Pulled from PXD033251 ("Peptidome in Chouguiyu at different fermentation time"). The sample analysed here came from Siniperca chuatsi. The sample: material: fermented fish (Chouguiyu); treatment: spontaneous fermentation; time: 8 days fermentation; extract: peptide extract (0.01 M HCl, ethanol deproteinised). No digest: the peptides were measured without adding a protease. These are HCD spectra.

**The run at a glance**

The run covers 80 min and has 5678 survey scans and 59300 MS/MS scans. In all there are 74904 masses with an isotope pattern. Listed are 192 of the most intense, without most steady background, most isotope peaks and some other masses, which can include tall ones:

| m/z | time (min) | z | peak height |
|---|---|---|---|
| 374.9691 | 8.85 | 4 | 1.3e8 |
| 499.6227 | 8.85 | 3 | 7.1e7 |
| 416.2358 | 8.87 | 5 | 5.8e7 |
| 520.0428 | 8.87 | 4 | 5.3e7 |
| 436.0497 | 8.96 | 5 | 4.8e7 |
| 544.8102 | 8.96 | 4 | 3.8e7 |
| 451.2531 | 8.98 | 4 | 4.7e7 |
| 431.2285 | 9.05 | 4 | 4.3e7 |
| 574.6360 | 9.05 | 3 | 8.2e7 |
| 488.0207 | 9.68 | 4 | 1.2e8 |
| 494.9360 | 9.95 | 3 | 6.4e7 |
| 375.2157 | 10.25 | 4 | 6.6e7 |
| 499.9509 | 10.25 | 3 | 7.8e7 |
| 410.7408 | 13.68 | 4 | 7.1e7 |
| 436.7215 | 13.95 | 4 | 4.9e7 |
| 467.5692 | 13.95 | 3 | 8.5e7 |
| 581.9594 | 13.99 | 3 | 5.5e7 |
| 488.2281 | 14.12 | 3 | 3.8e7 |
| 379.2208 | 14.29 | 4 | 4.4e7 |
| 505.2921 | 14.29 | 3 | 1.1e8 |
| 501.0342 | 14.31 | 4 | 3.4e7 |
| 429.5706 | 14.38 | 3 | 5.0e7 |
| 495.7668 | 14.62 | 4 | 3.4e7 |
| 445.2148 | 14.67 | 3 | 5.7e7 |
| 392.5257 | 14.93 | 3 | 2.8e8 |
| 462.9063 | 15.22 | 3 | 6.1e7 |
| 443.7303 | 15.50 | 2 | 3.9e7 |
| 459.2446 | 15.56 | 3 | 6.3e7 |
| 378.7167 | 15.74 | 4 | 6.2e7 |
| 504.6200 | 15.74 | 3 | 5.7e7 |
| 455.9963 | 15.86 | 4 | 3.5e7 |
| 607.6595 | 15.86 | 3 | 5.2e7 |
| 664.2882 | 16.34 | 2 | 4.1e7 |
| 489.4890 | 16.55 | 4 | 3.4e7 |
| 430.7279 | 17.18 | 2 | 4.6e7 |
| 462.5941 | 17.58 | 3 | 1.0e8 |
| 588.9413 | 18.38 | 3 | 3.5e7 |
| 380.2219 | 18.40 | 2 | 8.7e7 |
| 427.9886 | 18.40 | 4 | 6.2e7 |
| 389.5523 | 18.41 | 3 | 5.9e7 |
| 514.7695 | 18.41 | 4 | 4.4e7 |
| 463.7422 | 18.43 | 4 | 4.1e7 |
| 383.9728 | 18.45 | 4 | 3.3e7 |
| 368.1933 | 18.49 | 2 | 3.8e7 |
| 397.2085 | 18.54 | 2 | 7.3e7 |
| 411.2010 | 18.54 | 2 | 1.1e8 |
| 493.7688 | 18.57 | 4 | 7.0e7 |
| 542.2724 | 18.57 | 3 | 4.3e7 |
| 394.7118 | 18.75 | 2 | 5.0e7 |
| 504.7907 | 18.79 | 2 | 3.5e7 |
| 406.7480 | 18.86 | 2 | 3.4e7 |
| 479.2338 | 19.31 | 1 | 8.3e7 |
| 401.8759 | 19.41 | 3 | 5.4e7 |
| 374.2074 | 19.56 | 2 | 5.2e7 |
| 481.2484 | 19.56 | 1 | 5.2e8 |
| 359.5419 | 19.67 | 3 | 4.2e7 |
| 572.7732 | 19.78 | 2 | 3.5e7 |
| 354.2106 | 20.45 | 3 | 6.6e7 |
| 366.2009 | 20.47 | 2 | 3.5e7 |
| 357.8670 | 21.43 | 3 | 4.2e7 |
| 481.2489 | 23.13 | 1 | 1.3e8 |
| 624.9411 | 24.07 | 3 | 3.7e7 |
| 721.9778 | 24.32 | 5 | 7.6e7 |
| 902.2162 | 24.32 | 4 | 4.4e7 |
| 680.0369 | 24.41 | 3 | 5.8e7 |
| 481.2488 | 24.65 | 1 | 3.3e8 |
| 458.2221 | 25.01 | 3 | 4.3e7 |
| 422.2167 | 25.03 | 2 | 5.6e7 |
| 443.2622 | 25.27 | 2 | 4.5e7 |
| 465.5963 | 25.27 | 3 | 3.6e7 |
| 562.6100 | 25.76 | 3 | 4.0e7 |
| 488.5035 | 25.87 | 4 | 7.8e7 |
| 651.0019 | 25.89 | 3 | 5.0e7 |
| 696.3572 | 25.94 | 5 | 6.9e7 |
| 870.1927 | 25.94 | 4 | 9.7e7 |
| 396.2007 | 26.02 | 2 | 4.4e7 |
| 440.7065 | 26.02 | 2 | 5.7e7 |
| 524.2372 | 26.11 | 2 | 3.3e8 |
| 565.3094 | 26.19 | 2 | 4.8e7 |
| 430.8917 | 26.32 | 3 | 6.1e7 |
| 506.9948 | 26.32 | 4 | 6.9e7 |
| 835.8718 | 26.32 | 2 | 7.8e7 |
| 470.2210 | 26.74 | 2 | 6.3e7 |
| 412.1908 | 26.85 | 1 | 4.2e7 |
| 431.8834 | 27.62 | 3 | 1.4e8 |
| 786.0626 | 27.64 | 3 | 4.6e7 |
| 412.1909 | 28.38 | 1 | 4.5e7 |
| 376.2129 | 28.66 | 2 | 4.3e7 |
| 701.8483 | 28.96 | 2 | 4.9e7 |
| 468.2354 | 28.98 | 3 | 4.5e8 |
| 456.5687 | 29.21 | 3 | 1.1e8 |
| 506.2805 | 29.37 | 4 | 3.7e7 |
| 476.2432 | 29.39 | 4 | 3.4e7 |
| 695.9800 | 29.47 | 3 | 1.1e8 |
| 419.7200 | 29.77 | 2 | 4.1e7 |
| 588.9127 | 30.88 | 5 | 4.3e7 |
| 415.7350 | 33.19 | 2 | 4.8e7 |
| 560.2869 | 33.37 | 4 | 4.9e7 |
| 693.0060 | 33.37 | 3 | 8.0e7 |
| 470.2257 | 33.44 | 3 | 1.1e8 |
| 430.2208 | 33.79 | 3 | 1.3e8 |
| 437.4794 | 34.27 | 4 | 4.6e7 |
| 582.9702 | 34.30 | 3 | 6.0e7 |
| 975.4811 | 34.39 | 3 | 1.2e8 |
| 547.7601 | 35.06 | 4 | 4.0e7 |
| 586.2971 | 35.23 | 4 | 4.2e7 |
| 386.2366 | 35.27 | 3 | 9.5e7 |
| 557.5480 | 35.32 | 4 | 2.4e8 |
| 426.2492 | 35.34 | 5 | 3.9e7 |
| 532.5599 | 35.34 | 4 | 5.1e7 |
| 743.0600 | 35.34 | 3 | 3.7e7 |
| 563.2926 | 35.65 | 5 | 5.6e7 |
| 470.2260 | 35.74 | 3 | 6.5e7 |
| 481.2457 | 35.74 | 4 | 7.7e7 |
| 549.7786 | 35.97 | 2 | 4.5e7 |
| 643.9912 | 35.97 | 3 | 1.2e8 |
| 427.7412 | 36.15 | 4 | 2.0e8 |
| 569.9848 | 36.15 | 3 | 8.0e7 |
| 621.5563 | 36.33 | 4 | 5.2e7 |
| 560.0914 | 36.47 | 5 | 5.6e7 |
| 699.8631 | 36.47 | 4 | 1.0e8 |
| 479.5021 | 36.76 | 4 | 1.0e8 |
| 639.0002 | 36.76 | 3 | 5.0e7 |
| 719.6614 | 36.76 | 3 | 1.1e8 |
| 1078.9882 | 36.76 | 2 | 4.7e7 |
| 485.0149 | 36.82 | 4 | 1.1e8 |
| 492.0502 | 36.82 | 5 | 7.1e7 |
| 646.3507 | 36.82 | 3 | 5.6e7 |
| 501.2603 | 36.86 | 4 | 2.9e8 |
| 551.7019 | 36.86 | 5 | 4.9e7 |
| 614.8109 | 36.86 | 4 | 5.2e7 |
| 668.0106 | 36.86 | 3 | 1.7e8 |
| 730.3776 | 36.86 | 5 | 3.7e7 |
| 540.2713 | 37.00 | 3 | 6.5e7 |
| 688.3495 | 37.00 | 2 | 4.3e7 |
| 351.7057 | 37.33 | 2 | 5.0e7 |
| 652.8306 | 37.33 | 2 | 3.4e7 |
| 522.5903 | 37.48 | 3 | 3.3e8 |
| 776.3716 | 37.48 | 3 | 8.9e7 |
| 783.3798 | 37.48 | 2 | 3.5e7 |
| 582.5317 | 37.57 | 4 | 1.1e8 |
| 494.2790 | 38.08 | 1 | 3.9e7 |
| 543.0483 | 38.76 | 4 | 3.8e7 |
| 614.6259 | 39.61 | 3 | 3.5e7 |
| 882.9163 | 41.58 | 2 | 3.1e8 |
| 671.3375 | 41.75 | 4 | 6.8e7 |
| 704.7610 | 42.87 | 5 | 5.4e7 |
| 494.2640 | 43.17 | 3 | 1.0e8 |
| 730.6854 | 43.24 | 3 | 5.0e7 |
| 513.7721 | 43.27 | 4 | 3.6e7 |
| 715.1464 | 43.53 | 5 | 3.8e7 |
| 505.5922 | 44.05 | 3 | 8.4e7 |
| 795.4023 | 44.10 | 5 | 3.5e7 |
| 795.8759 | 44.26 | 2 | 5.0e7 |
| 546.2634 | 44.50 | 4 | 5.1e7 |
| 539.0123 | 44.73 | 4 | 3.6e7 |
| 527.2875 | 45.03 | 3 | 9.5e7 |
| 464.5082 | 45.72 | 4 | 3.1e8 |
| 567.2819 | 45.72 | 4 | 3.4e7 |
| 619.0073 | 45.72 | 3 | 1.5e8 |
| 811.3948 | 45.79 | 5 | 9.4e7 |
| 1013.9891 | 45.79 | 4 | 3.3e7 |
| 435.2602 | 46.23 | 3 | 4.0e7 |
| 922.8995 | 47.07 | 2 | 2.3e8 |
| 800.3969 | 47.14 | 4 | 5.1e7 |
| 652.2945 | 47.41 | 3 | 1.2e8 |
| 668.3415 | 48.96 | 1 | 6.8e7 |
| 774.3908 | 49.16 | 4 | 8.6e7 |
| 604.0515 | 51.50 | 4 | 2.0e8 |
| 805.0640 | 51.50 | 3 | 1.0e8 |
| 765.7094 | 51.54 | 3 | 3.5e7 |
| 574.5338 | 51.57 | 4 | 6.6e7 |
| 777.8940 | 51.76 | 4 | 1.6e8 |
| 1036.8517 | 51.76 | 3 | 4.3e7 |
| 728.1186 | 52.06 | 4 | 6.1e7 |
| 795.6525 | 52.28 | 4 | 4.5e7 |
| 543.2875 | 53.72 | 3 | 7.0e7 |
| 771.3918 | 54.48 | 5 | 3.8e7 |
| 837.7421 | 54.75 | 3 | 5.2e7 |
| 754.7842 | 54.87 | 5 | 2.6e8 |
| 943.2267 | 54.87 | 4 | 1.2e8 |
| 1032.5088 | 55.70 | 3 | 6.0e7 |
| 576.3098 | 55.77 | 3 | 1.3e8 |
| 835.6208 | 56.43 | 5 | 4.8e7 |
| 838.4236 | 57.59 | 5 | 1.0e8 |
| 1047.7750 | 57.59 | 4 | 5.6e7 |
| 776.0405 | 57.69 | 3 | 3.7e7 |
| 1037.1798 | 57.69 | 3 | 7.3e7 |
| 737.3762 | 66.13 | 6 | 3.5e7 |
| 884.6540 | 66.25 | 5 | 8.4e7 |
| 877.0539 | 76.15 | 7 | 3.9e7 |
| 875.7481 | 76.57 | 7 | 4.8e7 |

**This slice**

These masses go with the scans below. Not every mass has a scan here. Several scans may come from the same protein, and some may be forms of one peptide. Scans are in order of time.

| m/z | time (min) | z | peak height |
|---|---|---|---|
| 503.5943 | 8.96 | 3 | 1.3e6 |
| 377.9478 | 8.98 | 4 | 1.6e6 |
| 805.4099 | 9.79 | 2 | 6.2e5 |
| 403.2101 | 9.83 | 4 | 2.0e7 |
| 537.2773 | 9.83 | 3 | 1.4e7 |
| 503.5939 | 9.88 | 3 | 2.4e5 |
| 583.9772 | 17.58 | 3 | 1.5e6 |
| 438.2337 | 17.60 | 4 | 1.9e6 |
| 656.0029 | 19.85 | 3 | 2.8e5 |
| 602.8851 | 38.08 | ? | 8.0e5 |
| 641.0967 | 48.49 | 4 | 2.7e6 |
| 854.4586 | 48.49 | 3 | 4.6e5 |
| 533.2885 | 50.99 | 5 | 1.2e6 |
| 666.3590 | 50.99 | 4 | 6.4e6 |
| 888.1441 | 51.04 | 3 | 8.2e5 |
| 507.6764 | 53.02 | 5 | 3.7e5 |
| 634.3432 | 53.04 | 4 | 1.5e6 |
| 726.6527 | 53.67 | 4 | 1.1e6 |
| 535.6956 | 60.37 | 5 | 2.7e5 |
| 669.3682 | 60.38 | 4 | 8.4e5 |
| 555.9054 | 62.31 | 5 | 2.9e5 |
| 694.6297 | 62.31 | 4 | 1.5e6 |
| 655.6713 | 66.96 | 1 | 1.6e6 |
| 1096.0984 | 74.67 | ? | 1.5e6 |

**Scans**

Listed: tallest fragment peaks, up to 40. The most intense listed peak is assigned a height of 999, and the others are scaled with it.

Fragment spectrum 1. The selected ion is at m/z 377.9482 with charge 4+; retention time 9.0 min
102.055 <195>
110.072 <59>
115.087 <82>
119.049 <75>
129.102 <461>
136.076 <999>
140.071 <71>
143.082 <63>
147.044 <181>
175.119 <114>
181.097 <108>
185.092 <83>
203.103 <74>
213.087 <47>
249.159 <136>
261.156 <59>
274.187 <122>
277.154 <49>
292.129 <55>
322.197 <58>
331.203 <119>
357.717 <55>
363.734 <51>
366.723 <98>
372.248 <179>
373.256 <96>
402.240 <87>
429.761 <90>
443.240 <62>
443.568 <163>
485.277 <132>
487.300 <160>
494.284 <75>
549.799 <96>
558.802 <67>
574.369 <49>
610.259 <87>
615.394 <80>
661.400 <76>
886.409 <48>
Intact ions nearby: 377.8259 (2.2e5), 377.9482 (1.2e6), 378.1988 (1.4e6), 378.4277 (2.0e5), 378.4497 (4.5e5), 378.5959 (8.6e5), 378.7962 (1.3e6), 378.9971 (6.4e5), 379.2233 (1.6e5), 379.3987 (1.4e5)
Peak identities: 175.119: y1; 274.187: y2; 373.256: y3; 487.300: y4; 615.394: y5; 372.248: y6^2+; 429.761: y7^2+; 494.284: y8^2+; 558.802: y9^2+; 292.129: b2; 363.734: y6-17^2+; 485.277: y8-18^2+; 549.799: y9-18^2+; 102.055: immonium E; 136.076: immonium Y
Candidates:
1. YQTEEDKKNVVR | very high, 99%
Further peaks fit a co-eluting peptide: LYASHGAADEAAASGKKGGK (5+, m/z 378.60): 261.156: y3; 277.154: b2; 574.369: y6; 661.400: y7; 886.409: b9

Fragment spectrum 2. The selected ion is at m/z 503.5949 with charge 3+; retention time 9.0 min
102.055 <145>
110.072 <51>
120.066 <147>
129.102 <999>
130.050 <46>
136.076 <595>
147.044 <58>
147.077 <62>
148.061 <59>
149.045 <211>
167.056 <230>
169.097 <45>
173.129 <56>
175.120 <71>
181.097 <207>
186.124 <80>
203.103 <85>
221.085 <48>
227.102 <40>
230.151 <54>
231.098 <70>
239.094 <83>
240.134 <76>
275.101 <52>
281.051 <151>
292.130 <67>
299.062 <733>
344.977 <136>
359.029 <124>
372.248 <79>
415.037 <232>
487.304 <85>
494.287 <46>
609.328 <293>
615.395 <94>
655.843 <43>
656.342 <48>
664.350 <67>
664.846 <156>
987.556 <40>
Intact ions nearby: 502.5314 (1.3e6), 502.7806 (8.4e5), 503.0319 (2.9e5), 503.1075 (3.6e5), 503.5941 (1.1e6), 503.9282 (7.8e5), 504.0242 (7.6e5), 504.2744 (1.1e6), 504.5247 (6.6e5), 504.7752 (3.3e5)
Same neutral mass as scan 1, in a different charge state and at about the same time. The peaks in common include that scan's b2, y1, y4, y5, y6^2+ and y8^2+.
Peak identities: 175.120: y1; 487.304: y4; 615.395: y5; 372.248: y6^2+; 987.556: y8; 494.287: y8^2+; 609.328: y10^2+; 292.130: b2; 664.350: y11-18^2+; 664.846: y11-17^2+; 275.101: b2-17; 102.055: immonium E; 136.076: immonium Y
Candidates:
1. YQTEEDKKNVVR | very high, 99%

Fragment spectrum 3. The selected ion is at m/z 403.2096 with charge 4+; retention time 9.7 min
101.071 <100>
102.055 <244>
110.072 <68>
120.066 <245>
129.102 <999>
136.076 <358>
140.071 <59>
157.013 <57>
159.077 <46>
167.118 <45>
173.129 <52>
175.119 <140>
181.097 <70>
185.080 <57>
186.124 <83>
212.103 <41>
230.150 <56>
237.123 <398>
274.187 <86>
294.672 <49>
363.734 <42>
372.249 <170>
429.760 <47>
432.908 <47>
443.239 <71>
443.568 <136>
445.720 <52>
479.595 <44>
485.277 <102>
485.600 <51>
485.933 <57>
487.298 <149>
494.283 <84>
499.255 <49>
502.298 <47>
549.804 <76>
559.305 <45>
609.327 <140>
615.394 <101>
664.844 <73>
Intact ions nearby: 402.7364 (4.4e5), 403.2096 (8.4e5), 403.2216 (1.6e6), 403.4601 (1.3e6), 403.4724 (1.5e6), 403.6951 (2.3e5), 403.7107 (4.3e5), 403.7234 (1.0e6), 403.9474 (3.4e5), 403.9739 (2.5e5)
Compared with scan 1, the neutral mass is about 101.05 Da heavier. The peaks in common include that scan's y1, y2, y4, y5, y6^2+, y7^2+ and y8^2+. Moved by the same mass, divided by the ion's charge: scan 1's y9^2+ to 609.327 (y10^2+ here).
Peak identities: 175.119: y1; 274.187: y2; 487.298: y4; 615.394: y5; 372.249: y6^2+; 429.760: y7^2+; 494.283: y8^2+; 609.327: y10^2+; 363.734: y6-17^2+; 485.277: y8-18^2+; 549.804: y9-18^2+; 664.844: y11-17^2+; 237.123: a2; 101.071: immonium Q; 102.055: immonium E; 136.076: immonium Y
Candidates:
1. TYQTEEDKKNVVR | very high, 99%

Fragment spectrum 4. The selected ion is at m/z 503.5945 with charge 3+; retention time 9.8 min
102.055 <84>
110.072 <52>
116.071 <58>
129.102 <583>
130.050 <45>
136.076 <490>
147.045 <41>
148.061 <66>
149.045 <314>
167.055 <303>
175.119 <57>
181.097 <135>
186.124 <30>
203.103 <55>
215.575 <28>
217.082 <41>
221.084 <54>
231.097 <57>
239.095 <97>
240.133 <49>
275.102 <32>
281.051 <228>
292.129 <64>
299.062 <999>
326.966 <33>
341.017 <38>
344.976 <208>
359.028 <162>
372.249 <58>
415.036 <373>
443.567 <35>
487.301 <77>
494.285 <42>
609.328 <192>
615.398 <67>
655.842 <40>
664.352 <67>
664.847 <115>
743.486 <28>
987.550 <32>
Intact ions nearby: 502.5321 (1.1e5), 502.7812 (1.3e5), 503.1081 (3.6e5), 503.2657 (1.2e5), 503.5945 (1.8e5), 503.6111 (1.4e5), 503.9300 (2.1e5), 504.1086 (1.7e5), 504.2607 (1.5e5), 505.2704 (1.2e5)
The same precursor as scan 2. Recurring here: scan 2's b2, y1, y4, y5, y6^2+, y8, y8^2+ and y10^2+.
Peak identities: 175.119: y1; 487.301: y4; 615.398: y5; 743.486: y6; 372.249: y6^2+; 987.550: y8; 494.285: y8^2+; 609.328: y10^2+; 292.129: b2; 664.352: y11-18^2+; 664.847: y11-17^2+; 275.102: b2-17; 102.055: immonium E; 136.076: immonium Y
Candidates:
1. YQTEEDKKNVVR | very high, 99%

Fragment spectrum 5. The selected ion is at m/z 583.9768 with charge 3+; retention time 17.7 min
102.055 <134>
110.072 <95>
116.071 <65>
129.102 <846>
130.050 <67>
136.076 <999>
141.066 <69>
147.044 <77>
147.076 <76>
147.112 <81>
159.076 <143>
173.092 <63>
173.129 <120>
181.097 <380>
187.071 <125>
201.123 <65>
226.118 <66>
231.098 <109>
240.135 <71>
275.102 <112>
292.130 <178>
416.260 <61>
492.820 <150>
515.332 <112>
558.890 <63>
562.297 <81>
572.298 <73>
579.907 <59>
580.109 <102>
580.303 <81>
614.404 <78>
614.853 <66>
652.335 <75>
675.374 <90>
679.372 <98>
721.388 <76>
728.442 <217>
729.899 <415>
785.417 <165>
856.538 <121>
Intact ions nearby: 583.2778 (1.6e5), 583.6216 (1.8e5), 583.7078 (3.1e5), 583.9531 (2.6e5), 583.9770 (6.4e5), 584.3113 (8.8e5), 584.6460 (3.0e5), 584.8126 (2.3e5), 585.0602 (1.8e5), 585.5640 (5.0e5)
Against scan 1, the neutral mass is about 241.14 Da heavier. Recurring here: scan 1's b2. Moved by the same mass: that scan's y1 to 416.260 (y3 here), y2 to 515.332 (y4 here), y3 to 614.404 (y5 here), y4 to 728.442 (y6 here), y5 to 856.538 (y7 here).
Peak identities: 147.076: y1; 416.260: y3; 515.332: y4; 614.404: y5; 728.442: y6; 856.538: y7; 492.820: y8^2+; 614.853: y10^2+; 679.372: y11^2+; 729.899: y12^2+; 292.130: b2; 130.050: y1-17; 721.388: y12-17^2+; 785.417: y13-17^2+; 275.102: b2-17; 231.098: internal TE; 102.055: immonium E; 136.076: immonium Y
Candidates:
1. YQTEEDKKNVVRLQ | very high, 99%

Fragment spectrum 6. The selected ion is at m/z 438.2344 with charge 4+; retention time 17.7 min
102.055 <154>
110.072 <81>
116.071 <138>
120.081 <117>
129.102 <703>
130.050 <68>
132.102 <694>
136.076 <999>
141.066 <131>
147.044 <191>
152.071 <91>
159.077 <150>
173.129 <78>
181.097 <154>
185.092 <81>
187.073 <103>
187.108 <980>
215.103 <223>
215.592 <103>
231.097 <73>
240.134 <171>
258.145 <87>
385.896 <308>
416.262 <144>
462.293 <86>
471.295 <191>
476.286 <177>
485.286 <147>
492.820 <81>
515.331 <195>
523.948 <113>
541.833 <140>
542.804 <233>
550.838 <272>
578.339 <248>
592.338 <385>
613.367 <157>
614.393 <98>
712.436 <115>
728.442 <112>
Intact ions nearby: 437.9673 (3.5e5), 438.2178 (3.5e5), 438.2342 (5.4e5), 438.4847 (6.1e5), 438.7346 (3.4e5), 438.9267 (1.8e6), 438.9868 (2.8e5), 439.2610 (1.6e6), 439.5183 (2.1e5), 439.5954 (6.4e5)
Same neutral mass as scan 5, in a different charge state and at about the same time. Recurring here: that scan's y3, y4, y5, y6 and y8^2+.
Peak identities: 416.262: y3; 515.331: y4; 614.393: y5; 728.442: y6; 492.820: y8^2+; 130.050: y1-17; 102.055: immonium E; 136.076: immonium Y
Candidates:
1. YQTEEDKKNVVRLQ | high, 90%

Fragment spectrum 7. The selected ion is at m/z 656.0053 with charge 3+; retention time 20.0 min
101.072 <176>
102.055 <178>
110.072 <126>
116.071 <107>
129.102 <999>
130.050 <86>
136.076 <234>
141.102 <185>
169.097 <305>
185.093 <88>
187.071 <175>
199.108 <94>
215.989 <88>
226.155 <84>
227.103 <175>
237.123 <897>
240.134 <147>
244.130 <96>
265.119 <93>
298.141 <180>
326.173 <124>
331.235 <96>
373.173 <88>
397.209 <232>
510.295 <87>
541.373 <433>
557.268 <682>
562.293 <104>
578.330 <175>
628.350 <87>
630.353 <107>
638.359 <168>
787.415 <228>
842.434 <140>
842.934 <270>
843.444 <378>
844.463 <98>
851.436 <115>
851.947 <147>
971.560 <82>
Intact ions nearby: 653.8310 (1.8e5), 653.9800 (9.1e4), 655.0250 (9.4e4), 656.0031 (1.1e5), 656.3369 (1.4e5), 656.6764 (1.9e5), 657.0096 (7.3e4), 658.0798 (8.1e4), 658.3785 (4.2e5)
Peak identities: 630.353: y5; 971.560: y8; 787.415: y13^2+; 851.436: y14^2+; 265.119: b2; 842.434: y14-18^2+; 842.934: y14-17^2+; 237.123: a2; 373.173: internal EDK; 101.072: immonium Q; 102.055: immonium E; 136.076: immonium Y
Candidates:
1. TYQTEEDKKNVVRLQD | high, 90%

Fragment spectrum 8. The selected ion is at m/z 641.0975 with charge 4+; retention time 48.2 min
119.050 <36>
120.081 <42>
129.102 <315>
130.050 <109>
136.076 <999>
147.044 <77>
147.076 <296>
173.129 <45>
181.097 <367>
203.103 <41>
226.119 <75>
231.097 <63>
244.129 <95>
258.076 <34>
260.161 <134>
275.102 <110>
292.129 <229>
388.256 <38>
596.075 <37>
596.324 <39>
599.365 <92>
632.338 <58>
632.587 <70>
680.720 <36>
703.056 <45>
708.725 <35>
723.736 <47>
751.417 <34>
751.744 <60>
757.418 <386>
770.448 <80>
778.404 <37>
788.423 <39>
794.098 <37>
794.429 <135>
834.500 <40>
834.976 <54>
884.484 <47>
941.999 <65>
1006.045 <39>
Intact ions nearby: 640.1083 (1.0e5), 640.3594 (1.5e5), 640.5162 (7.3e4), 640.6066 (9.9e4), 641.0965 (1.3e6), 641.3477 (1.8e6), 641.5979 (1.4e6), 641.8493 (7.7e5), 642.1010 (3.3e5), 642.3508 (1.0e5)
Peak identities: 147.076: y1; 260.161: y2; 388.256: y3; 770.448: y13^2+; 834.500: y14^2+; 599.365: y15^3+; 680.720: y17^3+; 723.736: y18^3+; 757.418: y19^3+; 292.129: b2; 130.050: y1-17; 275.102: b2-17; 203.103: internal TE-28; 231.097: internal TE; 244.129: internal DK; 136.076: immonium Y
Candidates:
1. YQTEEDKKNVVRLQDLVDKLQ | high, 90%

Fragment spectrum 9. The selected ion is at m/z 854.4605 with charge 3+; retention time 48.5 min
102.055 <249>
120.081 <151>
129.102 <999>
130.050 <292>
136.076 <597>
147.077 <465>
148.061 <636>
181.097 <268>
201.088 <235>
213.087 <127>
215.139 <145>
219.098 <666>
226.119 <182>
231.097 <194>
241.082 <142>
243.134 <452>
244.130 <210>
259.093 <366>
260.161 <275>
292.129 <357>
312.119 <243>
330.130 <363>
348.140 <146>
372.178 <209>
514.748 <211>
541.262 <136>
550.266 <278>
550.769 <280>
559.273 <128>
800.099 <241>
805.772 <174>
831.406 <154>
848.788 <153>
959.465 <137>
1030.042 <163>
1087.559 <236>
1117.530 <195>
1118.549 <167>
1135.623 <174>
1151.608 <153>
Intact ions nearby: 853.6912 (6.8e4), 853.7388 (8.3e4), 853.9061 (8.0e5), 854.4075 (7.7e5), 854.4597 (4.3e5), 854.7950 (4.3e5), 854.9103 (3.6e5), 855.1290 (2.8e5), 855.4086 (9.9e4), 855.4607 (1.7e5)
Same neutral mass as scan 8, at another charge and at about the same time. Shared peaks include scan 8's b2, y1 and y2.
Peak identities: 147.077: y1; 260.161: y2; 1135.623: y19^2+; 800.099: y20^3+; 292.129: b2; 1030.042: b17^2+; 1087.559: b18^2+; 1151.608: b19^2+; 130.050: y1-17; 243.134: y2-17; 848.788: parent-17^3+; 102.055: immonium E; 136.076: immonium Y
Candidates:
1. YQTEEDKKNVVRLQDLVDKLQ | high, 90%

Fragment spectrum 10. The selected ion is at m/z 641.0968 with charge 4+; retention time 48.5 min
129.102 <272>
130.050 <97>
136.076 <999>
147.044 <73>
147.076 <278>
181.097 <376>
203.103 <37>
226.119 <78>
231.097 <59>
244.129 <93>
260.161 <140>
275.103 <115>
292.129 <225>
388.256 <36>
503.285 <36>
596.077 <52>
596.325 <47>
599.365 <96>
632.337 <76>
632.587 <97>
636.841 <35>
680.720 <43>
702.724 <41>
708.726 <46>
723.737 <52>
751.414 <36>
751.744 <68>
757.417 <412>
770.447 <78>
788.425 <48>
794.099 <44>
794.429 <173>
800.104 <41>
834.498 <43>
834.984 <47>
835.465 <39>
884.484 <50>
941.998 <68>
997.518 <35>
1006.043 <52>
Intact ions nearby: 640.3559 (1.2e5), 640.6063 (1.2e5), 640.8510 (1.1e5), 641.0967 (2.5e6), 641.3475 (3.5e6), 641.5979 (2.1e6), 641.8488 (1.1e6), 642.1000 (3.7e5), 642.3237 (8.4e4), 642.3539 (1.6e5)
Same neutral mass as scan 9, at another charge and at about the same time. The peaks in common include that scan's b2, y1, y2 and y20^3+.
Peak identities: 147.076: y1; 260.161: y2; 388.256: y3; 503.285: y4; 770.447: y13^2+; 834.498: y14^2+; 599.365: y15^3+; 680.720: y17^3+; 723.737: y18^3+; 757.417: y19^3+; 800.104: y20^3+; 292.129: b2; 130.050: y1-17; 275.103: b2-17; 636.841: parent-17^4+; 203.103: internal TE-28; 231.097: internal TE; 244.129: internal DK; 136.076: immonium Y
Candidates:
1. YQTEEDKKNVVRLQDLVDKLQ | very high, 99%

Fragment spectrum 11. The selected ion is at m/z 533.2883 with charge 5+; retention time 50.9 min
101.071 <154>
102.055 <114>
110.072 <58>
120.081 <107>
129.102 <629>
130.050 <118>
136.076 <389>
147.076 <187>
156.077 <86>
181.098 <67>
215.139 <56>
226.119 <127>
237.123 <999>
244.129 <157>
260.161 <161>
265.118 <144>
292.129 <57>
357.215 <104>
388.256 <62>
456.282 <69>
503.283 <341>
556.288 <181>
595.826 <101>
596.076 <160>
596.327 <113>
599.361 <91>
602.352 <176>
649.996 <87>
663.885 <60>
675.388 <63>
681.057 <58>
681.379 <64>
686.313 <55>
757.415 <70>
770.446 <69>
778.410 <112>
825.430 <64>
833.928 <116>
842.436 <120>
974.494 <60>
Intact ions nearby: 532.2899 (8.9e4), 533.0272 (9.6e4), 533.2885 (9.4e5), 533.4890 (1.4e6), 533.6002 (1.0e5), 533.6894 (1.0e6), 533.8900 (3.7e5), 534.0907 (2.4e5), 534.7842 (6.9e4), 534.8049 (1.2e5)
Against scan 8, this peptide measures about 101.04 Da heavier. Recurring here: that scan's y1, y2, y3, y13^2+, y15^3+ and y19^3+.
Peak identities: 147.076: y1; 260.161: y2; 388.256: y3; 503.283: y4; 602.352: y5; 663.885: y11^2+; 770.446: y13^2+; 599.361: y15^3+; 757.415: y19^3+; 265.118: b2; 974.494: b16^2+; 649.996: b16^3+; 130.050: y1-17; 237.123: a2; 244.129: internal DK; 292.129: internal YQ; 357.215: internal DKL; 456.282: internal LVDK; 101.071: immonium Q; 102.055: immonium E; 136.076: immonium Y
Candidates:
1. TYQTEEDKKNVVRLQDLVDKLQ | very high, 99%

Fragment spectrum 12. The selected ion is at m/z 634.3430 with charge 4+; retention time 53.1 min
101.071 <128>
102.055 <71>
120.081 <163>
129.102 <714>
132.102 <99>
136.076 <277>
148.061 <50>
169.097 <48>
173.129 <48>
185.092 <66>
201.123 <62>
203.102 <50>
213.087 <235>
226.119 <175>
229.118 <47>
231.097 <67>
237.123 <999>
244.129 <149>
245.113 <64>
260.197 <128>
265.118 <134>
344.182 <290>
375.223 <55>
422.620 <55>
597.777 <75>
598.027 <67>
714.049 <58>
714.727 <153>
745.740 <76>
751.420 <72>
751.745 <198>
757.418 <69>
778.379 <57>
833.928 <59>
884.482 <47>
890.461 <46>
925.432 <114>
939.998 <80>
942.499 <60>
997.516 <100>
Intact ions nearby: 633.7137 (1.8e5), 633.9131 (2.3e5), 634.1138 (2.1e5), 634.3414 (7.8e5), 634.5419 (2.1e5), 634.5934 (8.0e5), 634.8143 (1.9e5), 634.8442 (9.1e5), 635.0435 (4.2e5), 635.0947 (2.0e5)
Relative to scan 11, the neutral mass is about 128.06 Da lighter. Shared peaks include that scan's b2. Shifted by that mass, divided by the ion's charge: that scan's y2 to 132.102 (y1 here), y3 to 260.197 (y2 here), y4 to 375.223 (y3 here), y19^3+ to 714.727 (y18^3+ here).
Peak identities: 132.102: y1; 260.197: y2; 375.223: y3; 714.727: y18^3+; 757.418: y19^3+; 265.118: b2; 237.123: a2; 101.071: immonium Q; 102.055: immonium E; 136.076: immonium Y
Candidates:
1. TYQTEEDKKNVVRLQDLVDKL | high, 90%

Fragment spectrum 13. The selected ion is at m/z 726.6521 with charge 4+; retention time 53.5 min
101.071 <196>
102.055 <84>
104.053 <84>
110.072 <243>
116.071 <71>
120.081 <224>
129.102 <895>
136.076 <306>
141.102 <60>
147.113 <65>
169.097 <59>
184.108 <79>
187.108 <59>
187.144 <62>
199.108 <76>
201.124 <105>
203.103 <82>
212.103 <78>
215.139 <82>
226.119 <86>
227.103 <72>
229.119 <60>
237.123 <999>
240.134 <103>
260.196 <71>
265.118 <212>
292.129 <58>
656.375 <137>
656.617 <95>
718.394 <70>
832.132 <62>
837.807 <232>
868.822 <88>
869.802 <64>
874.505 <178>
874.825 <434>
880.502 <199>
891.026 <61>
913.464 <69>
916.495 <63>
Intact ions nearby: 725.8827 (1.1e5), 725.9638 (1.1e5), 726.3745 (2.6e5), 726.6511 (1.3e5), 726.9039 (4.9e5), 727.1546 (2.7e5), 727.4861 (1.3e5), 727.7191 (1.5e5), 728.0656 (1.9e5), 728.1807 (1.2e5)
Against scan 11, this peptide measures about 241.17 Da heavier. Shared peaks include scan 11's b2. Moved by the same mass, divided by the ion's charge: scan 11's y13^2+ to 891.026 (y15^2+ here), y19^3+ to 837.807 (y21^3+ here).
Peak identities: 147.113: y1; 260.196: y2; 891.026: y15^2+; 837.807: y21^3+; 880.502: y22^3+; 265.118: b2; 129.102: y1-18; 237.123: a2; 101.071: immonium Q; 102.055: immonium E; 136.076: immonium Y
Candidates:
1. TYQTEEDKKNVVRLQDLVDKLQLK | low, 60%

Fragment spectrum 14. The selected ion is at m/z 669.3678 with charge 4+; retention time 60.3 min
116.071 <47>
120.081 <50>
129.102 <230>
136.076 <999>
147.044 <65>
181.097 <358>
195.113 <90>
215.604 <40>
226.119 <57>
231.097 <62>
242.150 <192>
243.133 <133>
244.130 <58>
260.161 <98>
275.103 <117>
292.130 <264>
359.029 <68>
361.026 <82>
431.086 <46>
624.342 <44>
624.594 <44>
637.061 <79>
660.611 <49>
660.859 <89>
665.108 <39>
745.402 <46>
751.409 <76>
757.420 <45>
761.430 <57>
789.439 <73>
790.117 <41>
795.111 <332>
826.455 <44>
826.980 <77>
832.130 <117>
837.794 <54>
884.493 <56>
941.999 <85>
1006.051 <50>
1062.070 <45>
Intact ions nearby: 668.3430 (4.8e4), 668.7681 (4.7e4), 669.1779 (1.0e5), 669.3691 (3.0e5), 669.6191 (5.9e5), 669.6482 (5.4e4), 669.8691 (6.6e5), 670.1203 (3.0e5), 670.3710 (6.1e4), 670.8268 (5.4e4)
Relative to scan 8, this peptide measures about 113.08 Da heavier. Recurring here: scan 8's b2. Moved by the same mass, divided by the ion's charge: that scan's y1 to 260.161 (y2 here), y15^3+ to 637.061 (y16^3+ here), y18^3+ to 761.430 (y19^3+ here), y19^3+ to 795.111 (y20^3+ here).
Peak identities: 260.161: y2; 637.061: y16^3+; 761.430: y19^3+; 795.111: y20^3+; 837.794: y21^3+; 292.130: b2; 242.150: y2-18; 243.133: y2-17; 275.103: b2-17; 665.108: parent-17^4+; 231.097: internal TE; 244.130: internal DK; 136.076: immonium Y
Candidates:
1. YQTEEDKKNVVRLQDLVDKLQL | high, 90%

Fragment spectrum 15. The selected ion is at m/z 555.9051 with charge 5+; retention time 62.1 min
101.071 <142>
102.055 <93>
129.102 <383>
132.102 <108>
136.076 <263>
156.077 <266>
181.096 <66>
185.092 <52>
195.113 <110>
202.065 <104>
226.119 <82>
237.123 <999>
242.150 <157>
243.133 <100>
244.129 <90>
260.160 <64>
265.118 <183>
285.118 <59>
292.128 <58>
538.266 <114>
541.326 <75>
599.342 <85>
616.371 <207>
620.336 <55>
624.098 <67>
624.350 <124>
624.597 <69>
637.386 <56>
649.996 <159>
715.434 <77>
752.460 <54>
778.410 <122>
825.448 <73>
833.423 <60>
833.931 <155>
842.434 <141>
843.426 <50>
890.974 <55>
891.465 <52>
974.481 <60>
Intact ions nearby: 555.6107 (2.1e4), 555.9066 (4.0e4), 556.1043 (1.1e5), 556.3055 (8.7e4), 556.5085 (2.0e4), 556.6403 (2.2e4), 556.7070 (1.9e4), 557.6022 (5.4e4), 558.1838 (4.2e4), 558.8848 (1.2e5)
Compared with scan 11, this peptide measures about 113.08 Da heavier. The peaks in common include scan 11's b2 and b16^3+. Moved by the same mass: scan 11's y1 to 260.160 (y2 here), y4 to 616.371 (y5 here), y5 to 715.434 (y6 here).
Peak identities: 132.102: y1; 260.160: y2; 616.371: y5; 715.434: y6; 265.118: b2; 649.996: b16^3+; 242.150: y2-18; 243.133: y2-17; 599.342: y5-17; 237.123: a2; 244.129: internal DK; 292.128: internal YQ; 101.071: immonium Q; 102.055: immonium E; 136.076: immonium Y
Candidates:
1. TYQTEEDKKNVVRLQDLVDKLQL | high, 90%

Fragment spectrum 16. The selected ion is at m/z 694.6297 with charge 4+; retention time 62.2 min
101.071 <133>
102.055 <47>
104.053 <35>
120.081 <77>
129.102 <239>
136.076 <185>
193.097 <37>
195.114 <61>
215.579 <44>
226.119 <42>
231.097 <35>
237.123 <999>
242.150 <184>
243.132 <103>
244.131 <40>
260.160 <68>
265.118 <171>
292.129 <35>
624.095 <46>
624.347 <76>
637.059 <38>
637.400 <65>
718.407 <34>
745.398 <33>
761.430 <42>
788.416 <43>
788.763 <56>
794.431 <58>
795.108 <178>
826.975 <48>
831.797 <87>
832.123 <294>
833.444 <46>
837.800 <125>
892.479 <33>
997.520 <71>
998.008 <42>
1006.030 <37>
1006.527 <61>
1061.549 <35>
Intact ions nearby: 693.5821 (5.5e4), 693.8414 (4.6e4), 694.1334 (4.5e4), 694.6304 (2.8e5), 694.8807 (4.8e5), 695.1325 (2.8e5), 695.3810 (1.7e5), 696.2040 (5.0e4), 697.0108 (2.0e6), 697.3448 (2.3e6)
Relative to scan 14, this peptide measures about 101.05 Da heavier. Shared peaks include scan 14's y2, y16^3+, y19^3+, y20^3+ and y21^3+.
Peak identities: 260.160: y2; 637.059: y16^3+; 718.407: y18^3+; 761.430: y19^3+; 795.108: y20^3+; 837.800: y21^3+; 265.118: b2; 242.150: y2-18; 243.132: y2-17; 237.123: a2; 231.097: internal TE; 244.131: internal DK; 292.129: internal YQ; 101.071: immonium Q; 102.055: immonium E; 136.076: immonium Y
Candidates:
1. TYQTEEDKKNVVRLQDLVDKLQL | high, 90%

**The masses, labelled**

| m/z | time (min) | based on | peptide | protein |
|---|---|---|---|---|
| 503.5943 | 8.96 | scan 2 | YQTEEDKKNVVR | Fast skeletal muscle myosin heavy chain isoform 3 (G0YU50) |
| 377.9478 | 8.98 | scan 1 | YQTEEDKKNVVR | Fast skeletal muscle myosin heavy chain isoform 3 (G0YU50) |
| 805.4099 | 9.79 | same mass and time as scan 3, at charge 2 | TYQTEEDKKNVVR | Fast skeletal muscle myosin heavy chain isoform 3 (G0YU50) |
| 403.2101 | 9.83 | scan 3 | TYQTEEDKKNVVR | Fast skeletal muscle myosin heavy chain isoform 3 (G0YU50) |
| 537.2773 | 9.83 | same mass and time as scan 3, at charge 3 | TYQTEEDKKNVVR | Fast skeletal muscle myosin heavy chain isoform 3 (G0YU50) |
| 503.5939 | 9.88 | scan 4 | YQTEEDKKNVVR | Fast skeletal muscle myosin heavy chain isoform 3 (G0YU50) |
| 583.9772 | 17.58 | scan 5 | YQTEEDKKNVVRLQ | Fast skeletal muscle myosin heavy chain isoform 3 (G0YU50) |
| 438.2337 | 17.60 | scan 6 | YQTEEDKKNVVRLQ | Fast skeletal muscle myosin heavy chain isoform 3 (G0YU50) |
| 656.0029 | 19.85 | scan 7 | TYQTEEDKKNVVRLQD | Fast skeletal muscle myosin heavy chain isoform 3 (G0YU50) |
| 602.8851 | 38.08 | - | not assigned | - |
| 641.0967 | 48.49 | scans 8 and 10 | YQTEEDKKNVVRLQDLVDKLQ | Fast skeletal muscle myosin heavy chain isoform 3 (G0YU50) |
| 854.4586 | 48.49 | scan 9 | YQTEEDKKNVVRLQDLVDKLQ | Fast skeletal muscle myosin heavy chain isoform 3 (G0YU50) |
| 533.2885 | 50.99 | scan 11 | TYQTEEDKKNVVRLQDLVDKLQ | Fast skeletal muscle myosin heavy chain isoform 3 (G0YU50) |
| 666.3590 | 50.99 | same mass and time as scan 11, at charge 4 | TYQTEEDKKNVVRLQDLVDKLQ | Fast skeletal muscle myosin heavy chain isoform 3 (G0YU50) |
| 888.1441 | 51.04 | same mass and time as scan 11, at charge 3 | TYQTEEDKKNVVRLQDLVDKLQ | Fast skeletal muscle myosin heavy chain isoform 3 (G0YU50) |
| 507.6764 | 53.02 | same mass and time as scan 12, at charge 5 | TYQTEEDKKNVVRLQDLVDKL | Fast skeletal muscle myosin heavy chain isoform 3 (G0YU50) |
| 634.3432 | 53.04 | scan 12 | TYQTEEDKKNVVRLQDLVDKL | Fast skeletal muscle myosin heavy chain isoform 3 (G0YU50) |
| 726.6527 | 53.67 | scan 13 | TYQTEEDKKNVVRLQDLVDKLQLK (uncertain) | Fast skeletal muscle myosin heavy chain isoform 3 (G0YU50), if the peptide is right |
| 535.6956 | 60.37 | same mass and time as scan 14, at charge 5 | YQTEEDKKNVVRLQDLVDKLQL | Fast skeletal muscle myosin heavy chain isoform 3 (G0YU50) |
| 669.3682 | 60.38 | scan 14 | YQTEEDKKNVVRLQDLVDKLQL | Fast skeletal muscle myosin heavy chain isoform 3 (G0YU50) |
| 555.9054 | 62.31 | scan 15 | TYQTEEDKKNVVRLQDLVDKLQL | Fast skeletal muscle myosin heavy chain isoform 3 (G0YU50) |
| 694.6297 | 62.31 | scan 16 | TYQTEEDKKNVVRLQDLVDKLQL | Fast skeletal muscle myosin heavy chain isoform 3 (G0YU50) |
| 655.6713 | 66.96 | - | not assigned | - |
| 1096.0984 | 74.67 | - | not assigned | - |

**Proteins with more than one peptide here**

- Scans 1, 2, 3, 4, 5, 6, 7, 8, 9, 10, 11, 12, 14, 15 and 16: 9 peptides of Fast skeletal muscle myosin heavy chain isoform 3 (G0YU50, Siniperca chuatsi). These scans cover residues 1854-1876 of its 1937 residues. Scan 13 may belong here too.